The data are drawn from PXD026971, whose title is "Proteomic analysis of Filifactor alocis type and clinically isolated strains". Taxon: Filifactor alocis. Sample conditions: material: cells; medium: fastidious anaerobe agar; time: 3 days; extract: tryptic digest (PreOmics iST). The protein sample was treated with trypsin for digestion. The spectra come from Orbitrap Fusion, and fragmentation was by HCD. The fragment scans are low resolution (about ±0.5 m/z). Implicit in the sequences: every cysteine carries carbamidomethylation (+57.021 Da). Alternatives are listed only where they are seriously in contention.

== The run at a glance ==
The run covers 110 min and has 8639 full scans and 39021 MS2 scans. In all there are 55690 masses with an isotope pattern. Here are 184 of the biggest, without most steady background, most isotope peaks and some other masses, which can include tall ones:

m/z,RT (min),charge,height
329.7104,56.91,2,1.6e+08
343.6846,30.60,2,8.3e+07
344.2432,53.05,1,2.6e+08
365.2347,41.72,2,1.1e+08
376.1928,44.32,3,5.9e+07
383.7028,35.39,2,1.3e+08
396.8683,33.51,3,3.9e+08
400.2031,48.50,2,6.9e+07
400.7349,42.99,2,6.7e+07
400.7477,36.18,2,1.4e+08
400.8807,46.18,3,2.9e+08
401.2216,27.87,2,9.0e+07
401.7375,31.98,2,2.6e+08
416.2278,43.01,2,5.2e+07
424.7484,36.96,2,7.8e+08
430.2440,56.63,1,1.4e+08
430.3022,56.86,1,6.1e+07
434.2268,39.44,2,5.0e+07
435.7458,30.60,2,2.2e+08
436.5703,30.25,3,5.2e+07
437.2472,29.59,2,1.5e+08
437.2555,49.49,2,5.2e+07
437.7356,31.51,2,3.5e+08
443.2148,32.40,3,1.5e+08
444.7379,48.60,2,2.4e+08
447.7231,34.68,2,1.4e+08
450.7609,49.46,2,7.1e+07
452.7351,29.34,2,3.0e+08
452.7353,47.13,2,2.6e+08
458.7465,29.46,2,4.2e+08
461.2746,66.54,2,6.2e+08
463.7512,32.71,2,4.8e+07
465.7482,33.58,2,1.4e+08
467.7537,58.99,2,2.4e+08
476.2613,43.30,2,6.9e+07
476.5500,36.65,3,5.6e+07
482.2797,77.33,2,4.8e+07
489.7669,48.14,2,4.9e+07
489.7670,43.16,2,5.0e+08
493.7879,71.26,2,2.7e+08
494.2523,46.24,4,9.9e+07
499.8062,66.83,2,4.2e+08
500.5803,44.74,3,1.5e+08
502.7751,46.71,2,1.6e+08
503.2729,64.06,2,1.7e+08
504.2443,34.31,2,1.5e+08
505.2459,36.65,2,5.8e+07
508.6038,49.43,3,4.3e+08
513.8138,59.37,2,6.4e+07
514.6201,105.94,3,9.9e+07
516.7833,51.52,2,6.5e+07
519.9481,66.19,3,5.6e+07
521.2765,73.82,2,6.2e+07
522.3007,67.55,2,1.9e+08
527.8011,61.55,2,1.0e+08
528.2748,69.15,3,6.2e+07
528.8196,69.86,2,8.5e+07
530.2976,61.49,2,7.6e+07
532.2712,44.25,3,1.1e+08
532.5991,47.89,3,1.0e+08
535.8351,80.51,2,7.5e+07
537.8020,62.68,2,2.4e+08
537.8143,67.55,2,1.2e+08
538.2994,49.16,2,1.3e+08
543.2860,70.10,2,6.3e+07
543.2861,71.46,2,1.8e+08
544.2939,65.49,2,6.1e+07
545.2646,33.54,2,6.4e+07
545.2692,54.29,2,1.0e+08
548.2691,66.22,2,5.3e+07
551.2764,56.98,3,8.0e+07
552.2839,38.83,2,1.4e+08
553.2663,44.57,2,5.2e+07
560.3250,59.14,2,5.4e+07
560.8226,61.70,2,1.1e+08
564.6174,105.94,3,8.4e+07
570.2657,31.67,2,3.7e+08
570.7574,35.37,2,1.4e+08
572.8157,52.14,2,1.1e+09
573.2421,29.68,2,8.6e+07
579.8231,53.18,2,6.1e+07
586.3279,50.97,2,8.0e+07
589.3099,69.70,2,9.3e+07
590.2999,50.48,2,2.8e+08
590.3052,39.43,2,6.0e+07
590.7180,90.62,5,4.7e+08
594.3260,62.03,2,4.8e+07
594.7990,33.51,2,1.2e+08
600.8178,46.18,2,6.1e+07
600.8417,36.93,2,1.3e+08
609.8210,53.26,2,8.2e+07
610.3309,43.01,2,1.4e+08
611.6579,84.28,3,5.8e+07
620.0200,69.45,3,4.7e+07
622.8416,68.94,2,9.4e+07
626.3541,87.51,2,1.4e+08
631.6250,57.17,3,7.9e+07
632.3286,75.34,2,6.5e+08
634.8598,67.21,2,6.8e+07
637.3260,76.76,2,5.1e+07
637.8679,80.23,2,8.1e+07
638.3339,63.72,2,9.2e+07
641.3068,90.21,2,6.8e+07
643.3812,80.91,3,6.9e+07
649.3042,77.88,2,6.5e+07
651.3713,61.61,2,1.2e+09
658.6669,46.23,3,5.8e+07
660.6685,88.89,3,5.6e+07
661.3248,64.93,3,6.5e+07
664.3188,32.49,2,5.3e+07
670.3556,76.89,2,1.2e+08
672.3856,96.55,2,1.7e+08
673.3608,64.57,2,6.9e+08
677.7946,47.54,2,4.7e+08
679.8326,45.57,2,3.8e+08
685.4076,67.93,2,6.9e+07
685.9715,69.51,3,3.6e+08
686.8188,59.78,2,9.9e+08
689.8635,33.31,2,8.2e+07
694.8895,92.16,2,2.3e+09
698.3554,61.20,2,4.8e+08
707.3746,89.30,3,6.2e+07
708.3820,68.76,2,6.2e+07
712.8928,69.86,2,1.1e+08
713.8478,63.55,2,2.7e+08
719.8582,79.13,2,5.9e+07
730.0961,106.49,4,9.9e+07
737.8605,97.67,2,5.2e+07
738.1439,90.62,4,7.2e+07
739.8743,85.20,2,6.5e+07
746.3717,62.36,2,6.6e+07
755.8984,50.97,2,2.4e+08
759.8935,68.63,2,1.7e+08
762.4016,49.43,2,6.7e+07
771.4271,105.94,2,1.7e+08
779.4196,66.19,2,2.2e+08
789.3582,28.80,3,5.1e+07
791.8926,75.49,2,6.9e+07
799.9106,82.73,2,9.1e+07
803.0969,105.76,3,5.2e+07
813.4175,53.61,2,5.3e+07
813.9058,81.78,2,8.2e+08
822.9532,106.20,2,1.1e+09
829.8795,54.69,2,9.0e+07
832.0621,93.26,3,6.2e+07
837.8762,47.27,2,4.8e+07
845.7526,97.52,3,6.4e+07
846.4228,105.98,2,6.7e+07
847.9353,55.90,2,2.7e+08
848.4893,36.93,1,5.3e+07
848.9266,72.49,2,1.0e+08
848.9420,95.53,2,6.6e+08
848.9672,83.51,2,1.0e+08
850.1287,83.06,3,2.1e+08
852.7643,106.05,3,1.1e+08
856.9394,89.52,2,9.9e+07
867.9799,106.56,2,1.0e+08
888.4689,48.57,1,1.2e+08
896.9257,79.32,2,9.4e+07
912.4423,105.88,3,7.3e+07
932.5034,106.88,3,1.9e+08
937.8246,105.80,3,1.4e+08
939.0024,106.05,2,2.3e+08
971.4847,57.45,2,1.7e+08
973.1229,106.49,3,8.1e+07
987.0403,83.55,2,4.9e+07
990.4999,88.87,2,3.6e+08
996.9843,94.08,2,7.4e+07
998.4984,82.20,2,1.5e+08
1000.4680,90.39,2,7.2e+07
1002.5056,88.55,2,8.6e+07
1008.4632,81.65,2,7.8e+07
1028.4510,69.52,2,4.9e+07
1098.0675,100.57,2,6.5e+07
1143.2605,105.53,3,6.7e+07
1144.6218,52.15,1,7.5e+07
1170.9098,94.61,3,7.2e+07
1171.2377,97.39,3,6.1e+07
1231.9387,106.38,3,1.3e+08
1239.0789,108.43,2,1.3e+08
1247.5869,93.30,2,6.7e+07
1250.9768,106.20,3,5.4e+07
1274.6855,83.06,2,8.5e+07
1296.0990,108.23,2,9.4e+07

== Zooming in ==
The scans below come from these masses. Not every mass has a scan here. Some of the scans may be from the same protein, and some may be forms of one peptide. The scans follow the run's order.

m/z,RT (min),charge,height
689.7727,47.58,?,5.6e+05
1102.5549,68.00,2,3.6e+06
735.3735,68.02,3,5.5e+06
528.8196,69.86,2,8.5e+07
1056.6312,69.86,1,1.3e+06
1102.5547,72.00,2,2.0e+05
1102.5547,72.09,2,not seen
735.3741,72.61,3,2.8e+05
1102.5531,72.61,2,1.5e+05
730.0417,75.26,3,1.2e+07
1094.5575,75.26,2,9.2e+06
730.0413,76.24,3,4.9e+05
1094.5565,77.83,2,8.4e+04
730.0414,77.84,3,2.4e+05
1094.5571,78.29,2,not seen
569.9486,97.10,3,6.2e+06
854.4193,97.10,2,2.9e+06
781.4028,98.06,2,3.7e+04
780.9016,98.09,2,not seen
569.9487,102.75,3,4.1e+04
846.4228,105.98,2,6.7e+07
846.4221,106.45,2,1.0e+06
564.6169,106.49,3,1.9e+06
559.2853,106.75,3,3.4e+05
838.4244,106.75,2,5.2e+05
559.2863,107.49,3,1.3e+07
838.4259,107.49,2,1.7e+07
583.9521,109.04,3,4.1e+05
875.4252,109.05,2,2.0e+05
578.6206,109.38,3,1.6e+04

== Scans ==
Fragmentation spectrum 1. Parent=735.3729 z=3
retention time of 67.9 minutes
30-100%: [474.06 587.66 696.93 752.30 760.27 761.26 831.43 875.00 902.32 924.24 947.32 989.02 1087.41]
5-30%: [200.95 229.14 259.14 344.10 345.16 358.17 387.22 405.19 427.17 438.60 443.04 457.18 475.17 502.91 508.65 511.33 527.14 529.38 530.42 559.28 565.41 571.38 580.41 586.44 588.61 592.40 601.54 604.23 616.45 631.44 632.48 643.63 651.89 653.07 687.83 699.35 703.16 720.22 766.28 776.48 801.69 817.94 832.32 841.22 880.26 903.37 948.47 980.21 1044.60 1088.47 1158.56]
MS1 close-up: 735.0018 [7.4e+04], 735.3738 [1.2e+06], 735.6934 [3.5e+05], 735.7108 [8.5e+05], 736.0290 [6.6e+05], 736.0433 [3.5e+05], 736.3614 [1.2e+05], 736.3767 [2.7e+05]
Likeliest peptide: FGVSAAAPVM[Oxidation]VAGGAAAGGAAVEEK, probability 90%
From: Large ribosomal subunit protein bL12 (rplL, D6GQ77)
Annotated peaks: 405.19: y(3)+; 559.28: b(12)++; 587.66: b(13)++; 604.23: b(7)+; 616.45: b(14)++; 651.89: b(15)++; 703.16: y(7)+ or y(16)++; 752.30: y(17)++; 760.27: y(8)+; 831.43: y(9)+; 832.32: y(9)+ isotope; 902.32: y(10)+; 903.37: y(10)+ isotope; 947.32: b(10)+; 948.47: b(10)+ isotope; 1087.41: y(13)+; 1088.47: y(13)+ isotope; 1158.56: y(14)+

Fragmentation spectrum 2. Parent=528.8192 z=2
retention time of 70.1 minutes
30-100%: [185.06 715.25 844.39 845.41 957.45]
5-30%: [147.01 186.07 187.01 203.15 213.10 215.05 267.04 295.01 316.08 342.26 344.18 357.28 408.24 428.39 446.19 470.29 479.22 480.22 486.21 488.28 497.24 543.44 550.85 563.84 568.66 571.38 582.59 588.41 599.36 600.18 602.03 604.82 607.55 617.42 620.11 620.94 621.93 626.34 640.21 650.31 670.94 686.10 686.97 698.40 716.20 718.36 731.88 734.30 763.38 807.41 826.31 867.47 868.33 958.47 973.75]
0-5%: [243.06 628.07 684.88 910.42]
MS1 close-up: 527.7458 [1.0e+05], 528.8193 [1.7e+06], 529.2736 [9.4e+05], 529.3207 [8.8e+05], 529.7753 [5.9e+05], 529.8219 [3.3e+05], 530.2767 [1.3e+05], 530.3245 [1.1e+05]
Likeliest peptide: VLELNELVK, probability 99%
From: Large ribosomal subunit protein bL12 (rplL, D6GQ77)
Annotated peaks: 147.01: y(1)+; 185.06: a(2)+; 213.10: b(2)+; 479.22: y(8)++; 488.28: y(4)+; 715.25: y(6)+; 716.20: y(6)+ isotope; 826.31: y(7)-H2O+; 844.39: y(7)+; 845.41: y(7)+ isotope; 910.42: b(8)+; 957.45: y(8)+; 958.47: y(8)+ isotope

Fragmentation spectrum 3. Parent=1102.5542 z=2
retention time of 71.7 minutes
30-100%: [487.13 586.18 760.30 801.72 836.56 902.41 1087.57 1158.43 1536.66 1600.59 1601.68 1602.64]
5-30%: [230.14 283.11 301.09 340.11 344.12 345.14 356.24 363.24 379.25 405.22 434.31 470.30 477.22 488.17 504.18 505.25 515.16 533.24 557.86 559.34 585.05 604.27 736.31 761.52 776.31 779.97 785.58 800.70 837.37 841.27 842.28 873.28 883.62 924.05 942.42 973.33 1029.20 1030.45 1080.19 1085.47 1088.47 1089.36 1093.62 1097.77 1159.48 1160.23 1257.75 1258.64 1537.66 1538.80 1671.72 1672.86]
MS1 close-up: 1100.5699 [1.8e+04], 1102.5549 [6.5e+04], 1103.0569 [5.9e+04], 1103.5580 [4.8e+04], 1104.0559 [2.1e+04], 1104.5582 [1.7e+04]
The same neutral mass as scan 1, in a different charge state, but 4 min later. Shared peaks include that scan's b(7)+, y(3)+, y(8)+, y(10)+, y(13)+ and y(14)+.
Likeliest peptide: FGVSAAAPVM[Oxidation]VAGGAAAGGAAVEEK, probability 99%
From: Large ribosomal subunit protein bL12 (rplL, D6GQ77)
Annotated peaks: 363.24: a(4)+; 405.22: y(3)+; 434.31: a(5)+; 487.13: y(4)-NH3+; 504.18: y(4)+; 505.25: a(6)+; 515.16: b(6)-H2O+; 533.24: b(6)+; 586.18: b(7)-H2O+; 604.27: b(7)+; 760.30: y(8)+; 836.56: y(19)++; 902.41: y(10)+; 973.33: y(11)+; 1029.20: y(24)++; 1087.57: y(13)+; 1088.47: y(13)+ isotope; 1093.62: prec-H2O++; 1158.43: y(14)+; 1159.48: y(14)+ isotope; 1257.75: y(15)+; 1258.64: y(15)+ isotope; 1600.59: y(18)+; 1601.68: y(18)+ isotope; 1671.72: y(19)+; 1672.86: a(21)+

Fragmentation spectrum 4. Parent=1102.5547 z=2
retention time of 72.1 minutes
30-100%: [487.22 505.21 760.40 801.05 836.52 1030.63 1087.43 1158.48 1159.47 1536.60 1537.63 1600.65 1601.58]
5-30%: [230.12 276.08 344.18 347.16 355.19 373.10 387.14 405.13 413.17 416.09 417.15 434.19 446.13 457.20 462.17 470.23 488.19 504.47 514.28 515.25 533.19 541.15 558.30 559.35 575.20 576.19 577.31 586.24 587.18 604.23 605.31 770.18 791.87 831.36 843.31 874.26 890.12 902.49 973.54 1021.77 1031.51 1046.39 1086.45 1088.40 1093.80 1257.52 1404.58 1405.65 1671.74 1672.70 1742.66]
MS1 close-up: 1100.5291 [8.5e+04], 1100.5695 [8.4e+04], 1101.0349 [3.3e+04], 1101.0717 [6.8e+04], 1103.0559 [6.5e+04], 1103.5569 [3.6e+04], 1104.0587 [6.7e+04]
Same precursor as scan 3 and at about the same time. Shared peaks include scan 3's y(10)+, y(11)+, y(13)+, y(14)+, y(15)+, y(18)+, y(19)+ and y(19)++.
Likeliest peptide: FGVSAAAPVM[Oxidation]VAGGAAAGGAAVEEK, probability 99%
From: Large ribosomal subunit protein bL12 (rplL, D6GQ77)
Annotated peaks: 276.08: y(2)+ or a(3)+; 373.10: b(4)-H2O+; 387.14: y(3)-H2O+; 405.13: y(3)+; 434.19: a(5)+; 462.17: b(5)+; 505.21: a(6)+; 515.25: b(6)-H2O+; 533.19: b(6)+; 575.20: y(5)+; 586.24: b(7)-H2O+; 587.18: b(7)-H2O+ isotope; 604.23: b(7)+; 605.31: b(7)+ isotope; 760.40: y(8)+; 801.05: y(18)++; 831.36: y(9)+; 836.52: y(19)++; 902.49: y(10)+; 973.54: y(11)+; 1030.63: y(12)+; 1031.51: y(12)+ isotope; 1046.39: b(11)+; 1087.43: y(13)+; 1088.40: y(13)+ isotope; 1093.80: prec-H2O++; 1158.48: y(14)+; 1159.47: y(14)+ isotope; 1257.52: y(15)+; 1404.58: y(16)+; 1405.65: y(16)+ isotope; 1600.65: y(18)+; 1601.58: y(18)+ isotope; 1671.74: y(19)+; 1672.70: y(19)+ isotope; 1742.66: y(20)+

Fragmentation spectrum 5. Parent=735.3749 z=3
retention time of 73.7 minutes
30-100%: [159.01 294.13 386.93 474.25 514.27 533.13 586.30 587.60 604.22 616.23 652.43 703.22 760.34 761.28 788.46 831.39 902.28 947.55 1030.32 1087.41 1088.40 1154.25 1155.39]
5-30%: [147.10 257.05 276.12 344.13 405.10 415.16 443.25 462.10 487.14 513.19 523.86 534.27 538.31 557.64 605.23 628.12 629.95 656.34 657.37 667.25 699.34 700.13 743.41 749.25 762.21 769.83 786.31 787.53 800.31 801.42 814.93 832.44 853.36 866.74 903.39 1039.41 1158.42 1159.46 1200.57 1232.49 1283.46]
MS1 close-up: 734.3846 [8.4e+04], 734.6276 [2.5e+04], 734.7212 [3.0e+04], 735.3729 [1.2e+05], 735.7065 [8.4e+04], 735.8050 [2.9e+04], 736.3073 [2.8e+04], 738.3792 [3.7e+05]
Same precursor as scan 1, but 6 min later. The peaks in common include that scan's b(13)++, b(14)++, y(3)+, y(8)+, y(9)+, y(10)+, y(13)+ and y(14)+.
Likeliest peptide: FGVSAAAPVM[Oxidation]VAGGAAAGGAAVEEK, probability 99%
From: Large ribosomal subunit protein bL12 (rplL, D6GQ77)
Annotated peaks: 147.10: y(1)+; 276.12: y(2)+; 405.10: y(3)+; 462.10: b(5)+; 487.14: y(4)-NH3+ or y(11)++; 523.86: b(11)++; 533.13: b(6)+; 534.27: b(6)+ isotope; 587.60: b(13)++; 604.22: b(7)+; 605.23: b(7)+ isotope; 616.23: b(14)++; 628.12: y(6)-H2O+; 703.22: y(7)+; 760.34: y(8)+; 761.28: y(8)+ isotope; 800.31: b(9)+; 831.39: y(9)+; 832.44: y(9)+ isotope; 902.28: y(10)+; 903.39: y(10)+ isotope; 947.55: b(10)+; 1030.32: y(12)+; 1087.41: y(13)+; 1088.40: y(13)+ isotope; 1158.42: y(14)+; 1159.46: y(14)+ isotope

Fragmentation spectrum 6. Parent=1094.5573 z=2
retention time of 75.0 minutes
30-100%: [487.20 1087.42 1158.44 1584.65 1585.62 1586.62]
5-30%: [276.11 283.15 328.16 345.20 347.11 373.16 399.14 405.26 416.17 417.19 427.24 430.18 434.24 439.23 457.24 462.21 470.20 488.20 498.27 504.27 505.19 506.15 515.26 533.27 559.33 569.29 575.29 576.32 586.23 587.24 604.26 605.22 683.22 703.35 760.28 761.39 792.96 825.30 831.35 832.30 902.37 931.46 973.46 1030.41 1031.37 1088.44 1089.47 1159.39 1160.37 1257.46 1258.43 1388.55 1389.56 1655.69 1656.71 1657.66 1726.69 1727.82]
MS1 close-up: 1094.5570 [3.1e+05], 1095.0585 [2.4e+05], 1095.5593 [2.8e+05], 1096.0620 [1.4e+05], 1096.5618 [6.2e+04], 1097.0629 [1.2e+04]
Against scan 3, this peptide measures about 15.99 Da lighter. Recurring here: scan 3's b(7)+, y(4)+, y(8)+, y(10)+, y(11)+, y(13)+, y(14)+ and y(15)+. Shifted by that mass: scan 3's y(18)+ to 1584.65, y(19)+ to 1655.69.
Likeliest peptide: FGVSAAAPVMVAGGAAAGGAAVEEK, probability 99%
From: Large ribosomal subunit protein bL12 (rplL, D6GQ77)
Annotated peaks: 276.11: y(2)+ or a(3)+; 373.16: b(4)-H2O+; 462.21: b(5)+; 487.20: y(4)-NH3+; 504.27: y(4)+; 505.19: a(6)+; 533.27: b(6)+; 575.29: y(5)+; 586.23: b(7)-H2O+; 587.24: b(7)-H2O+ isotope; 604.26: b(7)+; 605.22: b(7)+ isotope; 683.22: b(8)-H2O+; 703.35: y(7)+; 760.28: y(8)+; 761.39: y(8)+ isotope; 792.96: y(18)++; 831.35: y(9)+; 902.37: y(10)+; 931.46: b(10)+; 973.46: y(11)+; 1030.41: y(12)+ or b(11)+; 1087.42: y(13)+; 1088.44: y(13)+ isotope; 1158.44: y(14)+; 1159.39: y(14)+ isotope; 1257.46: y(15)+; 1258.43: y(15)+ isotope; 1388.55: y(16)+; 1389.56: y(16)+ isotope; 1584.65: y(18)+; 1585.62: y(18)+ isotope; 1655.69: y(19)+; 1656.71: y(19)+ isotope; 1726.69: y(20)+; 1727.82: y(20)+ isotope

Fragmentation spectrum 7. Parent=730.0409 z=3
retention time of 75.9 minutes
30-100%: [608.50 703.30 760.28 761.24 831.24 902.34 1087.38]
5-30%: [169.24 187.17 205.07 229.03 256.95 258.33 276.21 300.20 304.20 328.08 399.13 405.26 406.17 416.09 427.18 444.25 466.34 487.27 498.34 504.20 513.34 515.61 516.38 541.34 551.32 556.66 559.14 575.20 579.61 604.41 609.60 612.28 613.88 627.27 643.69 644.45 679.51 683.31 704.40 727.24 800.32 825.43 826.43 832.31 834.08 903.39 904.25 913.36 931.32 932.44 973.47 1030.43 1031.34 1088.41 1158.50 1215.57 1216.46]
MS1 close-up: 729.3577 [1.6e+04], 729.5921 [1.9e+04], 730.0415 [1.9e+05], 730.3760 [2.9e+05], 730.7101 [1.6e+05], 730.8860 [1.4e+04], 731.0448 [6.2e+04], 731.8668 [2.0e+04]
Same neutral mass as scan 6, at another charge. Recurring here: that scan's y(4)+, y(5)+, y(7)+, y(8)+, y(9)+, y(10)+, y(11)+ and y(13)+.
Likeliest peptide: FGVSAAAPVMVAGGAAAGGAAVEEK, probability 99%
From: Large ribosomal subunit protein bL12 (rplL, D6GQ77)
Annotated peaks: 205.07: b(2)+; 304.20: b(3)+; 416.09: y(9)++; 504.20: y(4)+; 551.32: b(12)++; 575.20: y(5)+; 579.61: y(14)++ or b(13)++; 608.50: b(14)++; 643.69: b(15)++; 679.51: b(16)++; 703.30: y(7)+; 704.40: y(7)+ isotope; 760.28: y(8)+; 761.24: y(8)+ isotope; 800.32: b(9)+; 831.24: y(9)+; 832.31: y(9)+ isotope; 902.34: y(10)+; 913.36: b(10)-H2O+; 931.32: b(10)+; 973.47: y(11)+; 1030.43: y(12)+ or b(11)+; 1087.38: y(13)+; 1088.41: y(13)+ isotope; 1158.50: y(14)+ or b(13)+; 1215.57: b(14)+

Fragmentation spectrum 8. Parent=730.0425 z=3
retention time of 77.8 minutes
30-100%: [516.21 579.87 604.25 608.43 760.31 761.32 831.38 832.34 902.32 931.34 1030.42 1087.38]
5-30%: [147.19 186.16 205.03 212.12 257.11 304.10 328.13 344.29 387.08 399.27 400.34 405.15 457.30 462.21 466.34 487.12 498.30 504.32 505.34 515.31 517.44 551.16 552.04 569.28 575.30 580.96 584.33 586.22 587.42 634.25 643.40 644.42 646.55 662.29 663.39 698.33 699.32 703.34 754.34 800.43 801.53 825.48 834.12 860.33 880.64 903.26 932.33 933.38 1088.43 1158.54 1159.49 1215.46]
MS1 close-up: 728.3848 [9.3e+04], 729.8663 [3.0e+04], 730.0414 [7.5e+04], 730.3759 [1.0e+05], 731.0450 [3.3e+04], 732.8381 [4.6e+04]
Same precursor as scan 7, but 2 min later. Recurring here: that scan's b(14)++, y(4)+, y(5)+, y(7)+, y(8)+, y(9)+, y(10)+ and y(13)+.
Likeliest peptide: FGVSAAAPVMVAGGAAAGGAAVEEK, probability 99%
From: Large ribosomal subunit protein bL12 (rplL, D6GQ77)
Annotated peaks: 147.19: y(1)+; 205.03: b(2)+; 304.10: b(3)+; 405.15: y(3)+; 462.21: b(5)+; 487.12: y(4)-NH3+ or y(11)++; 504.32: y(4)+; 516.21: y(12)++; 551.16: b(12)++; 575.30: y(5)+; 579.87: y(14)++ or b(13)++; 586.22: b(7)-H2O+; 604.25: b(7)+; 608.43: b(14)++; 703.34: y(7)+; 760.31: y(8)+; 761.32: y(8)+ isotope; 800.43: b(9)+; 801.53: b(9)+ isotope; 831.38: y(9)+; 832.34: y(9)+ isotope; 834.12: b(21)-H2O++; 902.32: y(10)+; 903.26: y(10)+ isotope; 931.34: b(10)+; 932.33: b(10)+ isotope; 1030.42: y(12)+; 1087.38: y(13)+; 1088.43: y(13)+ isotope; 1158.54: y(14)+ or b(13)+; 1215.46: b(14)+

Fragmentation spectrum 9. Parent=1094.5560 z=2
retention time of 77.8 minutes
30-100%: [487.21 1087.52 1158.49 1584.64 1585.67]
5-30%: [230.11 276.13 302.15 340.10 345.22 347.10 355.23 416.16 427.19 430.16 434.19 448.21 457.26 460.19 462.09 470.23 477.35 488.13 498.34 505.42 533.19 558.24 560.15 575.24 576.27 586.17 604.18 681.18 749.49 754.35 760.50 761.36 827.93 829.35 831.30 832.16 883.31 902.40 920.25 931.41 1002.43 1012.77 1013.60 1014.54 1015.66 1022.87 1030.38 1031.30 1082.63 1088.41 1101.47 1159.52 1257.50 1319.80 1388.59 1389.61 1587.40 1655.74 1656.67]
The same precursor as scan 6, but 3 min later. Recurring here: that scan's y(9)+, y(10)+, y(13)+, y(14)+, y(15)+, y(16)+, y(18)+ and y(19)+.
Likeliest peptide: FGVSAAAPVMVAGGAAAGGAAVEEK, probability 99%
From: Large ribosomal subunit protein bL12 (rplL, D6GQ77)
Annotated peaks: 434.19: a(5)+; 462.09: b(5)+; 487.21: y(4)-NH3+; 488.13: y(4)-NH3+ isotope; 533.19: b(6)+; 558.24: y(5)-NH3+; 575.24: y(5)+; 576.27: a(7)+; 586.17: b(7)-H2O+; 604.18: b(7)+; 831.30: y(9)+; 832.16: y(9)+ isotope; 902.40: y(10)+; 931.41: b(10)+; 1002.43: a(11)+; 1030.38: y(12)+ or b(11)+; 1087.52: y(13)+; 1088.41: y(13)+ isotope; 1101.47: b(12)+; 1158.49: y(14)+; 1159.52: y(14)+ isotope; 1257.50: y(15)+; 1388.59: y(16)+; 1389.61: y(16)+ isotope; 1584.64: y(18)+; 1585.67: y(18)+ isotope; 1655.74: y(19)+

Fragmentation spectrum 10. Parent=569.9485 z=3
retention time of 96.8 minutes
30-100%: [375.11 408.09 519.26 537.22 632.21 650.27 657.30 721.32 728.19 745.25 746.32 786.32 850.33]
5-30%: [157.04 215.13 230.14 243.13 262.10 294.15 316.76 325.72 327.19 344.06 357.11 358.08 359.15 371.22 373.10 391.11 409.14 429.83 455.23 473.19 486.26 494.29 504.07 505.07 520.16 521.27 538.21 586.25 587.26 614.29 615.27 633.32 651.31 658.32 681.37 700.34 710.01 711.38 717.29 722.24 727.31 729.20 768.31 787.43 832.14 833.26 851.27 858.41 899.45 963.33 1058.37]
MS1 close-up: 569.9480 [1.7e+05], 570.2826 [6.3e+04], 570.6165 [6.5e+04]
Likeliest peptide: M[Oxidation]NIEQILEAIENM[Oxidation]K, probability 99%
From: Large ribosomal subunit protein bL12 (rplL, D6GQ77)
Annotated peaks: 262.10: b(2)+; 294.15: y(2)+; 325.72: y(5)++; 357.11: b(3)-H2O+; 375.11: b(3)+; 391.11: y(3)-NH3+; 408.09: y(3)+; 409.14: y(3)+ isotope; 429.83: b(7)++; 494.29: b(8)++; 504.07: b(4)+; 505.07: b(4)+ isotope; 537.22: y(4)+; 538.21: y(4)+ isotope; 586.25: b(10)++; 614.29: b(5)-H2O+; 632.21: b(5)+; 633.32: b(5)+ isotope; 650.27: y(5)+; 651.31: y(5)+ isotope; 717.29: a(6)+; 721.32: y(6)+; 722.24: y(6)+ isotope; 727.31: b(6)-H2O+; 745.25: b(6)+; 746.32: b(6)+ isotope; 850.33: y(7)+; 851.27: y(7)+ isotope; 858.41: b(7)+; 963.33: y(8)+; 1058.37: b(9)+

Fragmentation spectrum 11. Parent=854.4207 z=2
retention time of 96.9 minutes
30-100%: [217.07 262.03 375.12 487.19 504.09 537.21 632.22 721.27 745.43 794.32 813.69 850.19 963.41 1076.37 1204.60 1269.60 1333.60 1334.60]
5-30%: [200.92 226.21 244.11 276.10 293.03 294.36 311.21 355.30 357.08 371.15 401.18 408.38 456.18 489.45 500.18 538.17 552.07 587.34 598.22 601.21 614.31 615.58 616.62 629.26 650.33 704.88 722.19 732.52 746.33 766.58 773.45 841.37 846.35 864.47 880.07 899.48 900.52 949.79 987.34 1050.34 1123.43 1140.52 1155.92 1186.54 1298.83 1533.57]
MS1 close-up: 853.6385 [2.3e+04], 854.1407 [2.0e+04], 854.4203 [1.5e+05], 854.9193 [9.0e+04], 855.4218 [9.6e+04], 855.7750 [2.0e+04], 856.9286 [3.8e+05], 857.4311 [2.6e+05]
Same neutral mass as scan 10, in a different charge state and at about the same time. The peaks in common include scan 10's b(4)+, b(5)+, b(6)+, y(4)+, y(5)+, y(6)+, y(7)+ and y(8)+.
Likeliest peptide: M[Oxidation]NIEQILEAIENM[Oxidation]K, probability 99%
From: Large ribosomal subunit protein bL12 (rplL, D6GQ77)
Annotated peaks: 244.11: b(2)-H2O+; 262.03: b(2)+; 276.10: y(2)-H2O+; 357.08: b(3)-H2O+; 375.12: b(3)+; 487.19: b(4)-NH3+; 504.09: b(4)+; 537.21: y(4)+; 538.17: y(4)+ isotope; 614.31: b(5)-H2O+; 632.22: b(5)+; 650.33: y(5)+; 721.27: y(6)+; 722.19: y(6)+ isotope; 745.43: b(6)+; 746.33: b(6)+ isotope; 841.37: b(7)-NH3+; 850.19: y(7)+; 963.41: y(8)+; 987.34: b(8)+; 1076.37: y(9)+; 1186.54: y(10)-H2O+; 1204.60: y(10)+; 1333.60: y(11)+; 1334.60: y(11)+ isotope

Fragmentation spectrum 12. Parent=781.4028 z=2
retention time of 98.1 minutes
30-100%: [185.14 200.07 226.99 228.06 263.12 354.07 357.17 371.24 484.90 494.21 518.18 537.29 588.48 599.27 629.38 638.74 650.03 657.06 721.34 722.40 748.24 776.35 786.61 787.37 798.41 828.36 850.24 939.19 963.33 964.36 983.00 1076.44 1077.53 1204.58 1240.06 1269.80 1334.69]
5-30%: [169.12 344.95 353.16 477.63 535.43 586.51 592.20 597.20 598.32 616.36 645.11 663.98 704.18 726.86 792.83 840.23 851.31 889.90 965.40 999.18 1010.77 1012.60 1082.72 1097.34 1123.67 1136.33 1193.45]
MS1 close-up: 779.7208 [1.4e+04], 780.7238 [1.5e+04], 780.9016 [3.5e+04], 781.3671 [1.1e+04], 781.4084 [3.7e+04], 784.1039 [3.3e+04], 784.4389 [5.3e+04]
Likeliest peptide: NIEQILEAIENM[Oxidation]K as its M+1 isotope, probability 99%
From: Large ribosomal subunit protein bL12 (rplL, D6GQ77)
Annotated peaks: 200.07: a(2)+; 228.06: b(2)+; 357.17: b(3)+; 484.90: b(4)+; 537.29: y(4)+; 650.03: y(5)+; 704.18: y(6)-NH3+; 721.34: y(6)+; 722.40: y(6)+ isotope; 840.23: b(7)+; 850.24: y(7)+; 851.31: y(7)+ isotope; 963.33: y(8)+; 964.36: y(8)+ isotope; 1076.44: y(9)+; 1136.33: b(10)-NH3+; 1204.58: y(10)+

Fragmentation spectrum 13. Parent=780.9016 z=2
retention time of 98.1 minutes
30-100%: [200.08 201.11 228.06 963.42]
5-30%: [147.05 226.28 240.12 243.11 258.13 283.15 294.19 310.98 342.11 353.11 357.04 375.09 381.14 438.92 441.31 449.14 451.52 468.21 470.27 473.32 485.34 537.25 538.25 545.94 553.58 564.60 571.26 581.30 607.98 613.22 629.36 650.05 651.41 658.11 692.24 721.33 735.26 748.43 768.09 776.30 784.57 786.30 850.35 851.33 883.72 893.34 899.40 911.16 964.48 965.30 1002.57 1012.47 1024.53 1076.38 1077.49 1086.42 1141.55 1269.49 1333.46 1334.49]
Against scan 10, this peptide measures about 147.04 Da lighter. Shared peaks include that scan's y(2)+, y(4)+, y(5)+, y(6)+, y(7)+ and y(8)+. Shifted by that mass: scan 10's b(3)+ to 228.06 (b(2)+ here), b(4)+ to 357.04 (b(3)+ here), b(5)+ to 485.34 (b(4)+ here).
Likeliest peptide: NIEQILEAIENM[Oxidation]K, probability 99%
From: Large ribosomal subunit protein bL12 (rplL, D6GQ77)
Annotated peaks: 147.05: y(1)+; 200.08: a(2)+; 228.06: b(2)+; 294.19: y(2)+; 357.04: b(3)+; 468.21: b(4)-NH3+; 485.34: b(4)+; 537.25: y(4)+; 581.30: b(5)-NH3+; 650.05: y(5)+; 721.33: y(6)+; 850.35: y(7)+; 851.33: y(7)+ isotope; 893.34: b(8)-H2O+; 963.42: y(8)+; 964.48: y(8)+ isotope; 1024.53: b(9)+; 1076.38: y(9)+; 1077.49: y(9)+ isotope; 1333.46: y(11)+; 1334.49: y(11)+ isotope

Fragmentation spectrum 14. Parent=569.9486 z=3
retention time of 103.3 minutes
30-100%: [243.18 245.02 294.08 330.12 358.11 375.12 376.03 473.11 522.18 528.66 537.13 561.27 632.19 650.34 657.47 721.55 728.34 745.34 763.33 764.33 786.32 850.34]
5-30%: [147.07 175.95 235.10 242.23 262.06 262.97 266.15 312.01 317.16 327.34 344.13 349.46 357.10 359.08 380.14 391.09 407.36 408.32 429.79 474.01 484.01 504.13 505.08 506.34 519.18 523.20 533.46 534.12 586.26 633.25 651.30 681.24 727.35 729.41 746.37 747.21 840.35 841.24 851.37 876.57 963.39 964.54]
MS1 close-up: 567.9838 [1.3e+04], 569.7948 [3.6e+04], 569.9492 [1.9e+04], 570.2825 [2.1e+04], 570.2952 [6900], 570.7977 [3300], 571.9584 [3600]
The same precursor as scan 10, but 6 min later. Shared peaks include that scan's b(6)+, b(7)++, b(10)++, y(2)+, y(4)+, y(5)+, y(7)+ and y(8)+.
Likeliest peptide: M[Oxidation]NIEQILEAIENM[Oxidation]K, probability 99%
From: Large ribosomal subunit protein bL12 (rplL, D6GQ77)
Annotated peaks: 147.07: y(1)+; 245.02: b(2)-NH3+; 262.06: b(2)+; 294.08: y(2)+; 357.10: b(3)-H2O+; 358.11: b(3)-NH3+; 375.12: b(3)+; 391.09: y(3)-NH3+; 429.79: b(7)++; 504.13: b(4)+; 519.18: y(4)-H2O+; 537.13: y(4)+; 586.26: b(10)++; 632.19: b(5)+; 650.34: y(5)+; 651.30: y(5)+ isotope; 727.35: b(6)-H2O+; 745.34: b(6)+; 746.37: b(6)+ isotope; 840.35: b(7)-H2O+; 850.34: y(7)+; 851.37: y(7)+ isotope; 963.39: y(8)+

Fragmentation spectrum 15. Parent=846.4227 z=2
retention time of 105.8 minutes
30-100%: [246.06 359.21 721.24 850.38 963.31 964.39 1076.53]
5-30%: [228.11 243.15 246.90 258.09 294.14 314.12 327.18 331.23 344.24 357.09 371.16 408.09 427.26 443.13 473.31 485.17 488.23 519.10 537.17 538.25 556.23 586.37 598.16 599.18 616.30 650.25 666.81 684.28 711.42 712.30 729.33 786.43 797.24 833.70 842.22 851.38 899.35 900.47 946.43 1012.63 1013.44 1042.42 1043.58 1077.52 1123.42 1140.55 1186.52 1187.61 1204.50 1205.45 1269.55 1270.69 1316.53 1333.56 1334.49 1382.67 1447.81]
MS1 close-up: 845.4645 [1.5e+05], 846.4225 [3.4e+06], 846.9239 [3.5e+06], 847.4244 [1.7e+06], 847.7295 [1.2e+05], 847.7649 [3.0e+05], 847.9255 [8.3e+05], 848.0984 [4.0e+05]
Relative to scan 10, the neutral mass is about 15.99 Da lighter. The peaks in common include scan 10's y(2)+, y(3)+, y(4)+, y(5)+, y(6)+, y(7)+ and y(8)+. Moved by the same mass: that scan's b(2)+ to 246.06, b(3)+ to 359.21, b(4)+ to 488.23, b(5)+ to 616.30, b(6)+ to 729.33.
Likeliest peptide: MNIEQILEAIENM[Oxidation]K, probability 99%
From: Large ribosomal subunit protein bL12 (rplL, D6GQ77)
Annotated peaks: 228.11: b(2)-H2O+; 246.06: b(2)+; 294.14: y(2)+; 331.23: a(3)+; 359.21: b(3)+; 408.09: y(3)+; 473.31: y(8)-H2O++; 488.23: b(4)+; 519.10: y(4)-H2O+; 537.17: y(4)+; 538.25: y(4)+ isotope; 598.16: b(5)-H2O+; 616.30: b(5)+; 650.25: y(5)+; 711.42: b(6)-H2O+; 712.30: b(6)-NH3+; 721.24: y(6)+; 729.33: b(6)+; 842.22: b(7)+; 850.38: y(7)+; 851.38: y(7)+ isotope; 946.43: y(8)-NH3+; 963.31: y(8)+; 964.39: y(8)+ isotope; 1042.42: b(9)+; 1076.53: y(9)+; 1077.52: y(9)+ isotope; 1186.52: y(10)-H2O+; 1187.61: y(10)-NH3+; 1204.50: y(10)+; 1205.45: y(10)+ isotope; 1316.53: y(11)-NH3+; 1333.56: y(11)+; 1334.49: y(11)+ isotope

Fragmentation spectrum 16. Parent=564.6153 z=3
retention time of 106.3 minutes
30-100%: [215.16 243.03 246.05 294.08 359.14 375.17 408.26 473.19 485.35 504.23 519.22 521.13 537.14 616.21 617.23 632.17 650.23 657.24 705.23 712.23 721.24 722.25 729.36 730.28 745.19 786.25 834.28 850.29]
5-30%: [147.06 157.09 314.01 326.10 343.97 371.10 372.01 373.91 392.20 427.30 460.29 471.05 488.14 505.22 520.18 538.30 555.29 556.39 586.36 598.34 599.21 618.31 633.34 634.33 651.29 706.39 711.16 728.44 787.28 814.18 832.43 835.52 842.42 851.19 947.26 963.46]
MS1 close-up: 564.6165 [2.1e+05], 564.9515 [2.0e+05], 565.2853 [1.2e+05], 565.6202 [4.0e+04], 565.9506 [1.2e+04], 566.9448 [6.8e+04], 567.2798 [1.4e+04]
The same neutral mass as scan 15, at another charge and at about the same time. Recurring here: that scan's b(7)+, y(2)+, y(3)+, y(4)+, y(5)+, y(6)+, y(7)+ and y(8)+.
Likeliest peptide: MNIEQILEAIENM[Oxidation]K, probability 99%
From: Large ribosomal subunit protein bL12 (rplL, D6GQ77)
Annotated peaks: 147.06: y(1)+; 246.05: b(2)+; 294.08: y(2)+; 359.14: b(3)+; 408.26: y(3)+; 488.14: b(4)+; 537.14: y(4)+; 538.30: y(4)+ isotope; 599.21: b(5)-NH3+; 616.21: b(5)+; 650.23: y(5)+; 651.29: y(5)+ isotope; 712.23: b(6)-NH3+; 721.24: y(6)+; 729.36: b(6)+; 730.28: b(6)+ isotope; 842.42: b(7)+; 850.29: y(7)+; 851.19: y(7)+ isotope; 963.46: y(8)+

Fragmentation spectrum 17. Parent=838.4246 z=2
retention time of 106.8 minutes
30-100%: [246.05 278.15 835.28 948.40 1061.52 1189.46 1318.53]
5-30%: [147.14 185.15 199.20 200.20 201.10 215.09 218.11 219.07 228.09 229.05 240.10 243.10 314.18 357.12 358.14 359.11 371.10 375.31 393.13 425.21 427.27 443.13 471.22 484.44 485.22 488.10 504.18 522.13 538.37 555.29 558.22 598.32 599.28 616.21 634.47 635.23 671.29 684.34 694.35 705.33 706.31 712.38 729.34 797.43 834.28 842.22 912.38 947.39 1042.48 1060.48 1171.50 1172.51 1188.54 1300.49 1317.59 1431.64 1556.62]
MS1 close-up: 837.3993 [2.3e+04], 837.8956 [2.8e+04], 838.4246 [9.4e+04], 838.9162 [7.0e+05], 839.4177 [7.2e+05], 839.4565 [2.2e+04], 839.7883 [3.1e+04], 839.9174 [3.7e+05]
Relative to scan 16, the neutral mass is about 15.99 Da lighter. Recurring here: that scan's b(2)+, b(3)+, b(4)+, b(5)+, b(6)+ and y(1)+. Moved by the same mass: that scan's y(2)+ to 278.15, y(6)+ to 705.33, y(7)+ to 834.28, y(8)+ to 947.39.
Likeliest peptide: MNIEQILEAIENMK, probability 99%
From: Large ribosomal subunit protein bL12 (rplL, D6GQ77)
Annotated peaks: 147.14: y(1)+; 218.11: a(2)+; 228.09: b(2)-H2O+; 229.05: b(2)-NH3+; 246.05: b(2)+; 278.15: y(2)+; 359.11: b(3)+; 471.22: b(4)-NH3+; 488.10: b(4)+; 504.18: y(4)-NH3+; 598.32: b(5)-H2O+; 599.28: b(5)-NH3+; 616.21: b(5)+; 705.33: y(6)+; 712.38: b(6)-NH3+; 729.34: b(6)+; 834.28: y(7)+; 947.39: y(8)+; 1060.48: y(9)+; 1171.50: y(10)-NH3+; 1188.54: y(10)+; 1300.49: y(11)-NH3+; 1317.59: y(11)+

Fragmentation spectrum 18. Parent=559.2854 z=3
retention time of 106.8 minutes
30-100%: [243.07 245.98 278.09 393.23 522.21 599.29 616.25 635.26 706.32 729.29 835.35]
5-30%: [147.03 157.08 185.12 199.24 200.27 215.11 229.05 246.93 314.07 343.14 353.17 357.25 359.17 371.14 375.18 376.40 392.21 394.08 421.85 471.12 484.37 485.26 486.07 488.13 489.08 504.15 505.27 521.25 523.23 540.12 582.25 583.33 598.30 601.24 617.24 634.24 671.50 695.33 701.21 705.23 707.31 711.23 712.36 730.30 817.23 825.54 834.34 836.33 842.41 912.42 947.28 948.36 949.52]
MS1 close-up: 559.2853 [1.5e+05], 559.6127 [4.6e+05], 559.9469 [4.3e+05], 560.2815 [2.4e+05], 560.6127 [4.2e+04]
The same neutral mass as scan 17, in a different charge state and at about the same time. The peaks in common include scan 17's b(4)+, b(5)+, b(6)+, y(1)+, y(2)+, y(6)+, y(7)+ and y(8)+.
Likeliest peptide: MNIEQILEAIENMK, probability 99%
From: Large ribosomal subunit protein bL12 (rplL, D6GQ77)
Annotated peaks: 147.03: y(1)+; 229.05: b(2)-NH3+; 245.98: b(2)+; 278.09: y(2)+; 353.17: y(6)++; 359.17: b(3)+; 392.21: y(3)+; 421.85: b(7)++; 471.12: b(4)-NH3+; 488.13: b(4)+; 489.08: b(4)+ isotope; 504.15: y(4)-NH3+; 521.25: y(4)+; 522.21: b(9)++; 598.30: b(5)-H2O+; 616.25: b(5)+; 634.24: y(5)+; 705.23: y(6)+; 711.23: b(6)-H2O+; 729.29: b(6)+; 730.30: b(6)+ isotope; 834.34: y(7)+; 842.41: b(7)+; 947.28: y(8)+

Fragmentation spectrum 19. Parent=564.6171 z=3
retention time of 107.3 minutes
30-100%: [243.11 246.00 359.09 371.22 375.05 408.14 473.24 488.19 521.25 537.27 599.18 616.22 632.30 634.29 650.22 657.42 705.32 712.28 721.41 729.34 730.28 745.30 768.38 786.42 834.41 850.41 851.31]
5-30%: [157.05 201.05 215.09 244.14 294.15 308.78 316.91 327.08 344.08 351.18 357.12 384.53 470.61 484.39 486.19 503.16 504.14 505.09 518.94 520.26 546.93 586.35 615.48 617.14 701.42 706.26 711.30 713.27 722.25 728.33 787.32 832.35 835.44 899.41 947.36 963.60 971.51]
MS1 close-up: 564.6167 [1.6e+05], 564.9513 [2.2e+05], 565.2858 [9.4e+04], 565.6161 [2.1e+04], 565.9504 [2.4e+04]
Same neutral mass as scan 15, in a different charge state. Recurring here: that scan's b(5)+, b(6)+, y(2)+, y(3)+, y(4)+, y(5)+, y(6)+ and y(7)+.
Likeliest peptide: MNIEQILEAIENM[Oxidation]K, probability 99%
From: Large ribosomal subunit protein bL12 (rplL, D6GQ77)
Annotated peaks: 246.00: b(2)+; 294.15: y(2)+; 359.09: b(3)+; 408.14: y(3)+; 486.19: b(8)++; 488.19: b(4)+; 537.27: y(4)+; 599.18: b(5)-NH3+; 616.22: b(5)+; 617.14: b(5)+ isotope; 650.22: y(5)+; 711.30: b(6)-H2O+; 712.28: b(6)-NH3+; 713.27: b(6)-NH3+ isotope; 721.41: y(6)+; 722.25: y(6)+ isotope; 729.34: b(6)+; 730.28: b(6)+ isotope; 832.35: y(7)-H2O+; 850.41: y(7)+; 851.31: y(7)+ isotope; 971.51: b(8)+

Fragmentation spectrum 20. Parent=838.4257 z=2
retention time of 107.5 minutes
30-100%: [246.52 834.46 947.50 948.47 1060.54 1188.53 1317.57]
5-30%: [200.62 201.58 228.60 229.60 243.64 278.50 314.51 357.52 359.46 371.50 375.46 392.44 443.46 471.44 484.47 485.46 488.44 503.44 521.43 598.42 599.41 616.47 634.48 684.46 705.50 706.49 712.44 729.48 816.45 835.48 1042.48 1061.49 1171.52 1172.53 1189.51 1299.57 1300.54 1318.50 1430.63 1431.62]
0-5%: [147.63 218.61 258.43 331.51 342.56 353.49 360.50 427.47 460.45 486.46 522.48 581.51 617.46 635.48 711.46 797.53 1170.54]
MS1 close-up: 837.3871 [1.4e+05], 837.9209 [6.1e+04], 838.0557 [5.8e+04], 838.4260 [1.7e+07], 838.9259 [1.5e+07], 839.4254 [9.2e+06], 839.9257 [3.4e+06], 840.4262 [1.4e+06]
The same precursor as scan 17. Recurring here: scan 17's b(6)+, y(2)+, y(6)+, y(7)+, y(8)+, y(9)+, y(10)+ and y(11)+.
Likeliest peptide: MNIEQILEAIENMK, probability 99%
From: Large ribosomal subunit protein bL12 (rplL, D6GQ77)
Annotated peaks: 246.52: b(2)+; 278.50: y(2)+; 331.51: a(3)+; 359.46: b(3)+; 360.50: b(3)+ isotope; 392.44: y(3)+; 460.45: a(4)+; 471.44: b(4)-NH3+; 488.44: b(4)+; 503.44: y(4)-H2O+; 521.43: y(4)+; 522.48: y(4)+ isotope; 598.42: b(5)-H2O+; 599.41: b(5)-NH3+; 616.47: b(5)+; 634.48: y(5)+; 635.48: y(5)+ isotope; 705.50: y(6)+; 706.49: y(6)+ isotope; 711.46: b(6)-H2O+; 712.44: b(6)-NH3+; 729.48: b(6)+; 816.45: y(7)-H2O+; 834.46: y(7)+; 835.48: y(7)+ isotope; 947.50: y(8)+; 948.47: y(8)+ isotope; 1060.54: y(9)+; 1061.49: y(9)+ isotope; 1188.53: y(10)+; 1189.51: y(10)+ isotope; 1317.57: y(11)+; 1318.50: y(11)+ isotope; 1430.63: y(12)+; 1431.62: y(12)+ isotope

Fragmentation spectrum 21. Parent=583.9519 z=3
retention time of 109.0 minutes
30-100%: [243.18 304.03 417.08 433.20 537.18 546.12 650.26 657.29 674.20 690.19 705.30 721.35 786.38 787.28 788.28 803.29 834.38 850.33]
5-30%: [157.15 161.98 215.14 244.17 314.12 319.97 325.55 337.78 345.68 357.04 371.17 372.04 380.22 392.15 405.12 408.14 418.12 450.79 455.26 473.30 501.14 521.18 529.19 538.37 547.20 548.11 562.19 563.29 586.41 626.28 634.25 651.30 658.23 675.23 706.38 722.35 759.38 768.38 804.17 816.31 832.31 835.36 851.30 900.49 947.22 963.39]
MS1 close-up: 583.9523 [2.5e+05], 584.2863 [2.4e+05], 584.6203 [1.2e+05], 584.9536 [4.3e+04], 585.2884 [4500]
Relative to scan 11, the neutral mass is about 42.01 Da heavier. Recurring here: that scan's y(4)+, y(5)+, y(6)+, y(7)+ and y(8)+. Shifted by that mass: that scan's b(2)+ to 304.03, b(3)+ to 417.08, b(4)+ to 546.12, b(5)+ to 674.20, b(6)+ to 787.28.
Likeliest peptide: [Acetyl]-M[Oxidation]NIEQILEAIENM[Oxidation]K, probability 99%
From: Large ribosomal subunit protein bL12 (rplL, D6GQ77)
Annotated peaks: 161.98: a(1)+; 304.03: b(2)+; 325.55: y(5)++; 408.14: y(3)+; 417.08: b(3)+; 418.12: b(3)+ isotope; 450.79: b(7)++; 537.18: y(4)+; 538.37: y(4)+ isotope; 546.12: b(4)+; 547.20: b(4)+ isotope; 650.26: y(5)+; 651.30: y(5)+ isotope; 674.20: b(5)+; 675.23: b(5)+ isotope; 721.35: y(6)+; 722.35: y(6)+ isotope; 787.28: b(6)+; 788.28: b(6)+ isotope; 850.33: y(7)+; 851.30: y(7)+ isotope; 900.49: b(7)+; 963.39: y(8)+

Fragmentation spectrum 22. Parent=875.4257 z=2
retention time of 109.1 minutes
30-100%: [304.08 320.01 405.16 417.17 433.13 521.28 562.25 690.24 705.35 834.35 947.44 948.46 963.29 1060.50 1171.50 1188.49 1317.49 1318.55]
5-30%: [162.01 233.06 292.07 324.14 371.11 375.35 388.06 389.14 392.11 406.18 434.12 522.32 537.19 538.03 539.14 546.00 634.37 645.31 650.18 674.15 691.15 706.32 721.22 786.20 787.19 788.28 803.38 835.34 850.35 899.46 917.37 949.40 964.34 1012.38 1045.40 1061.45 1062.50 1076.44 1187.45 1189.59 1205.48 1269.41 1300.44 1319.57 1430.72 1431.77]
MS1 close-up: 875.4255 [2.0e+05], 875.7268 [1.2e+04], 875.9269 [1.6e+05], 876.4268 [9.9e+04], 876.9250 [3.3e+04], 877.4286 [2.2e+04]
The same neutral mass as scan 21, in a different charge state and at about the same time. The peaks in common include that scan's b(4)+, b(5)+, b(6)+, y(4)+, y(5)+, y(6)+, y(7)+ and y(8)+.
Likeliest peptide: [Acetyl]-M[Oxidation]NIEQILEAIENM[Oxidation]K, probability 99%
From: Large ribosomal subunit protein bL12 (rplL, D6GQ77)
Annotated peaks: 162.01: a(1)+; 304.08: b(2)+; 389.14: a(3)+; 417.17: b(3)+; 537.19: y(4)+; 546.00: b(4)+; 650.18: y(5)+; 674.15: b(5)+; 721.22: y(6)+; 787.19: b(6)+; 850.35: y(7)+; 963.29: y(8)+; 964.34: y(8)+ isotope; 1012.38: b(8)-NH3+; 1076.44: y(9)+; 1187.45: y(10)-NH3+

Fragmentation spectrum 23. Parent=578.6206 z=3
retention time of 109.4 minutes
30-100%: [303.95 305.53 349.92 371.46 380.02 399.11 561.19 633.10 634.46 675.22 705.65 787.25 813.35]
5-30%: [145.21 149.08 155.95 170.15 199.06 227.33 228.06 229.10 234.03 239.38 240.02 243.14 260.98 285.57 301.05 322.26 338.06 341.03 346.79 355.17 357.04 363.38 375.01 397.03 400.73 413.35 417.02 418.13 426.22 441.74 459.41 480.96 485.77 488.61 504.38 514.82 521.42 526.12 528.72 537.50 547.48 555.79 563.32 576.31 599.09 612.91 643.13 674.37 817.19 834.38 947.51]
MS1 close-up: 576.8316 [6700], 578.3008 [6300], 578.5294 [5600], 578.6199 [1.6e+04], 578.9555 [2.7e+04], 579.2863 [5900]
Relative to scan 21, this peptide measures about 15.99 Da lighter. Recurring here: that scan's b(2)+, b(3)+, b(5)+ and b(6)+. Shifted by that mass: scan 21's y(4)+ to 521.42, y(5)+ to 634.46, y(7)+ to 834.38, y(8)+ to 947.51.
Likeliest peptide: [Acetyl]-M[Oxidation]NIEQILEAIENMK, probability 98%
From: Large ribosomal subunit protein bL12 (rplL, D6GQ77)
Annotated peaks: 303.95: b(2)+; 399.11: b(3)-H2O+; 417.02: b(3)+; 521.42: y(4)+; 634.46: y(5)+; 674.37: b(5)+; 787.25: b(6)+; 834.38: y(7)+; 947.51: y(8)+

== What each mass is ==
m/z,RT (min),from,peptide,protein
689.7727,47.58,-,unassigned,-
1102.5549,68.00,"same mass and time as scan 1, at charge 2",FGVSAAAPVM[Oxidation]VAGGAAAGGAAVEEK,rplL
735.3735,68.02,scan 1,FGVSAAAPVM[Oxidation]VAGGAAAGGAAVEEK,rplL
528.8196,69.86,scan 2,VLELNELVK,rplL
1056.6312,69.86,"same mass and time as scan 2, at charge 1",VLELNELVK,rplL
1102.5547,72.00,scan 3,FGVSAAAPVM[Oxidation]VAGGAAAGGAAVEEK,rplL
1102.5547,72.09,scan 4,FGVSAAAPVM[Oxidation]VAGGAAAGGAAVEEK,rplL
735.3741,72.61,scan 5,FGVSAAAPVM[Oxidation]VAGGAAAGGAAVEEK,rplL
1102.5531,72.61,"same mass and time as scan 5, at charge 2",FGVSAAAPVM[Oxidation]VAGGAAAGGAAVEEK,rplL
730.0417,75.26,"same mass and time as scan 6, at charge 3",FGVSAAAPVMVAGGAAAGGAAVEEK,rplL
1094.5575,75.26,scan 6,FGVSAAAPVMVAGGAAAGGAAVEEK,rplL
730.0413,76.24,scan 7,FGVSAAAPVMVAGGAAAGGAAVEEK,rplL
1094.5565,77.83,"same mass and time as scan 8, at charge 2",FGVSAAAPVMVAGGAAAGGAAVEEK,rplL
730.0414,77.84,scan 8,FGVSAAAPVMVAGGAAAGGAAVEEK,rplL
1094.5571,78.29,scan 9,FGVSAAAPVMVAGGAAAGGAAVEEK,rplL
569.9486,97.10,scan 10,M[Oxidation]NIEQILEAIENM[Oxidation]K,rplL
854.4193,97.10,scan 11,M[Oxidation]NIEQILEAIENM[Oxidation]K,rplL
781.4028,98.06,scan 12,NIEQILEAIENM[Oxidation]K as its M+1 isotope,rplL
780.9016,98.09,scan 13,NIEQILEAIENM[Oxidation]K,rplL
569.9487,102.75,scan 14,M[Oxidation]NIEQILEAIENM[Oxidation]K,rplL
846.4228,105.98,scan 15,MNIEQILEAIENM[Oxidation]K,rplL
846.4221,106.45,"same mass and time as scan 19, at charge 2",MNIEQILEAIENM[Oxidation]K,rplL
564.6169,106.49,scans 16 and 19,MNIEQILEAIENM[Oxidation]K,rplL
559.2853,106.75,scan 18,MNIEQILEAIENMK,rplL
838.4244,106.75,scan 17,MNIEQILEAIENMK,rplL
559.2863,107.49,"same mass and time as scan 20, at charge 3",MNIEQILEAIENMK,rplL
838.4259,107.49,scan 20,MNIEQILEAIENMK,rplL
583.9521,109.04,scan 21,[Acetyl]-M[Oxidation]NIEQILEAIENM[Oxidation]K,rplL
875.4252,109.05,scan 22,[Acetyl]-M[Oxidation]NIEQILEAIENM[Oxidation]K,rplL
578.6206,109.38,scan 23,[Acetyl]-M[Oxidation]NIEQILEAIENMK,rplL

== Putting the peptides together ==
- Scans 1, 2, 3, 4, 5, 6, 7, 8, 9, 10, 11, 12, 13, 14, 15, 16, 17, 18, 19, 20, 21, 22 and 23: 4 peptides of Large ribosomal subunit protein bL12 (rplL, D6GQ77). These scans cover residues 1-23 and 29-53 of its 122 residues.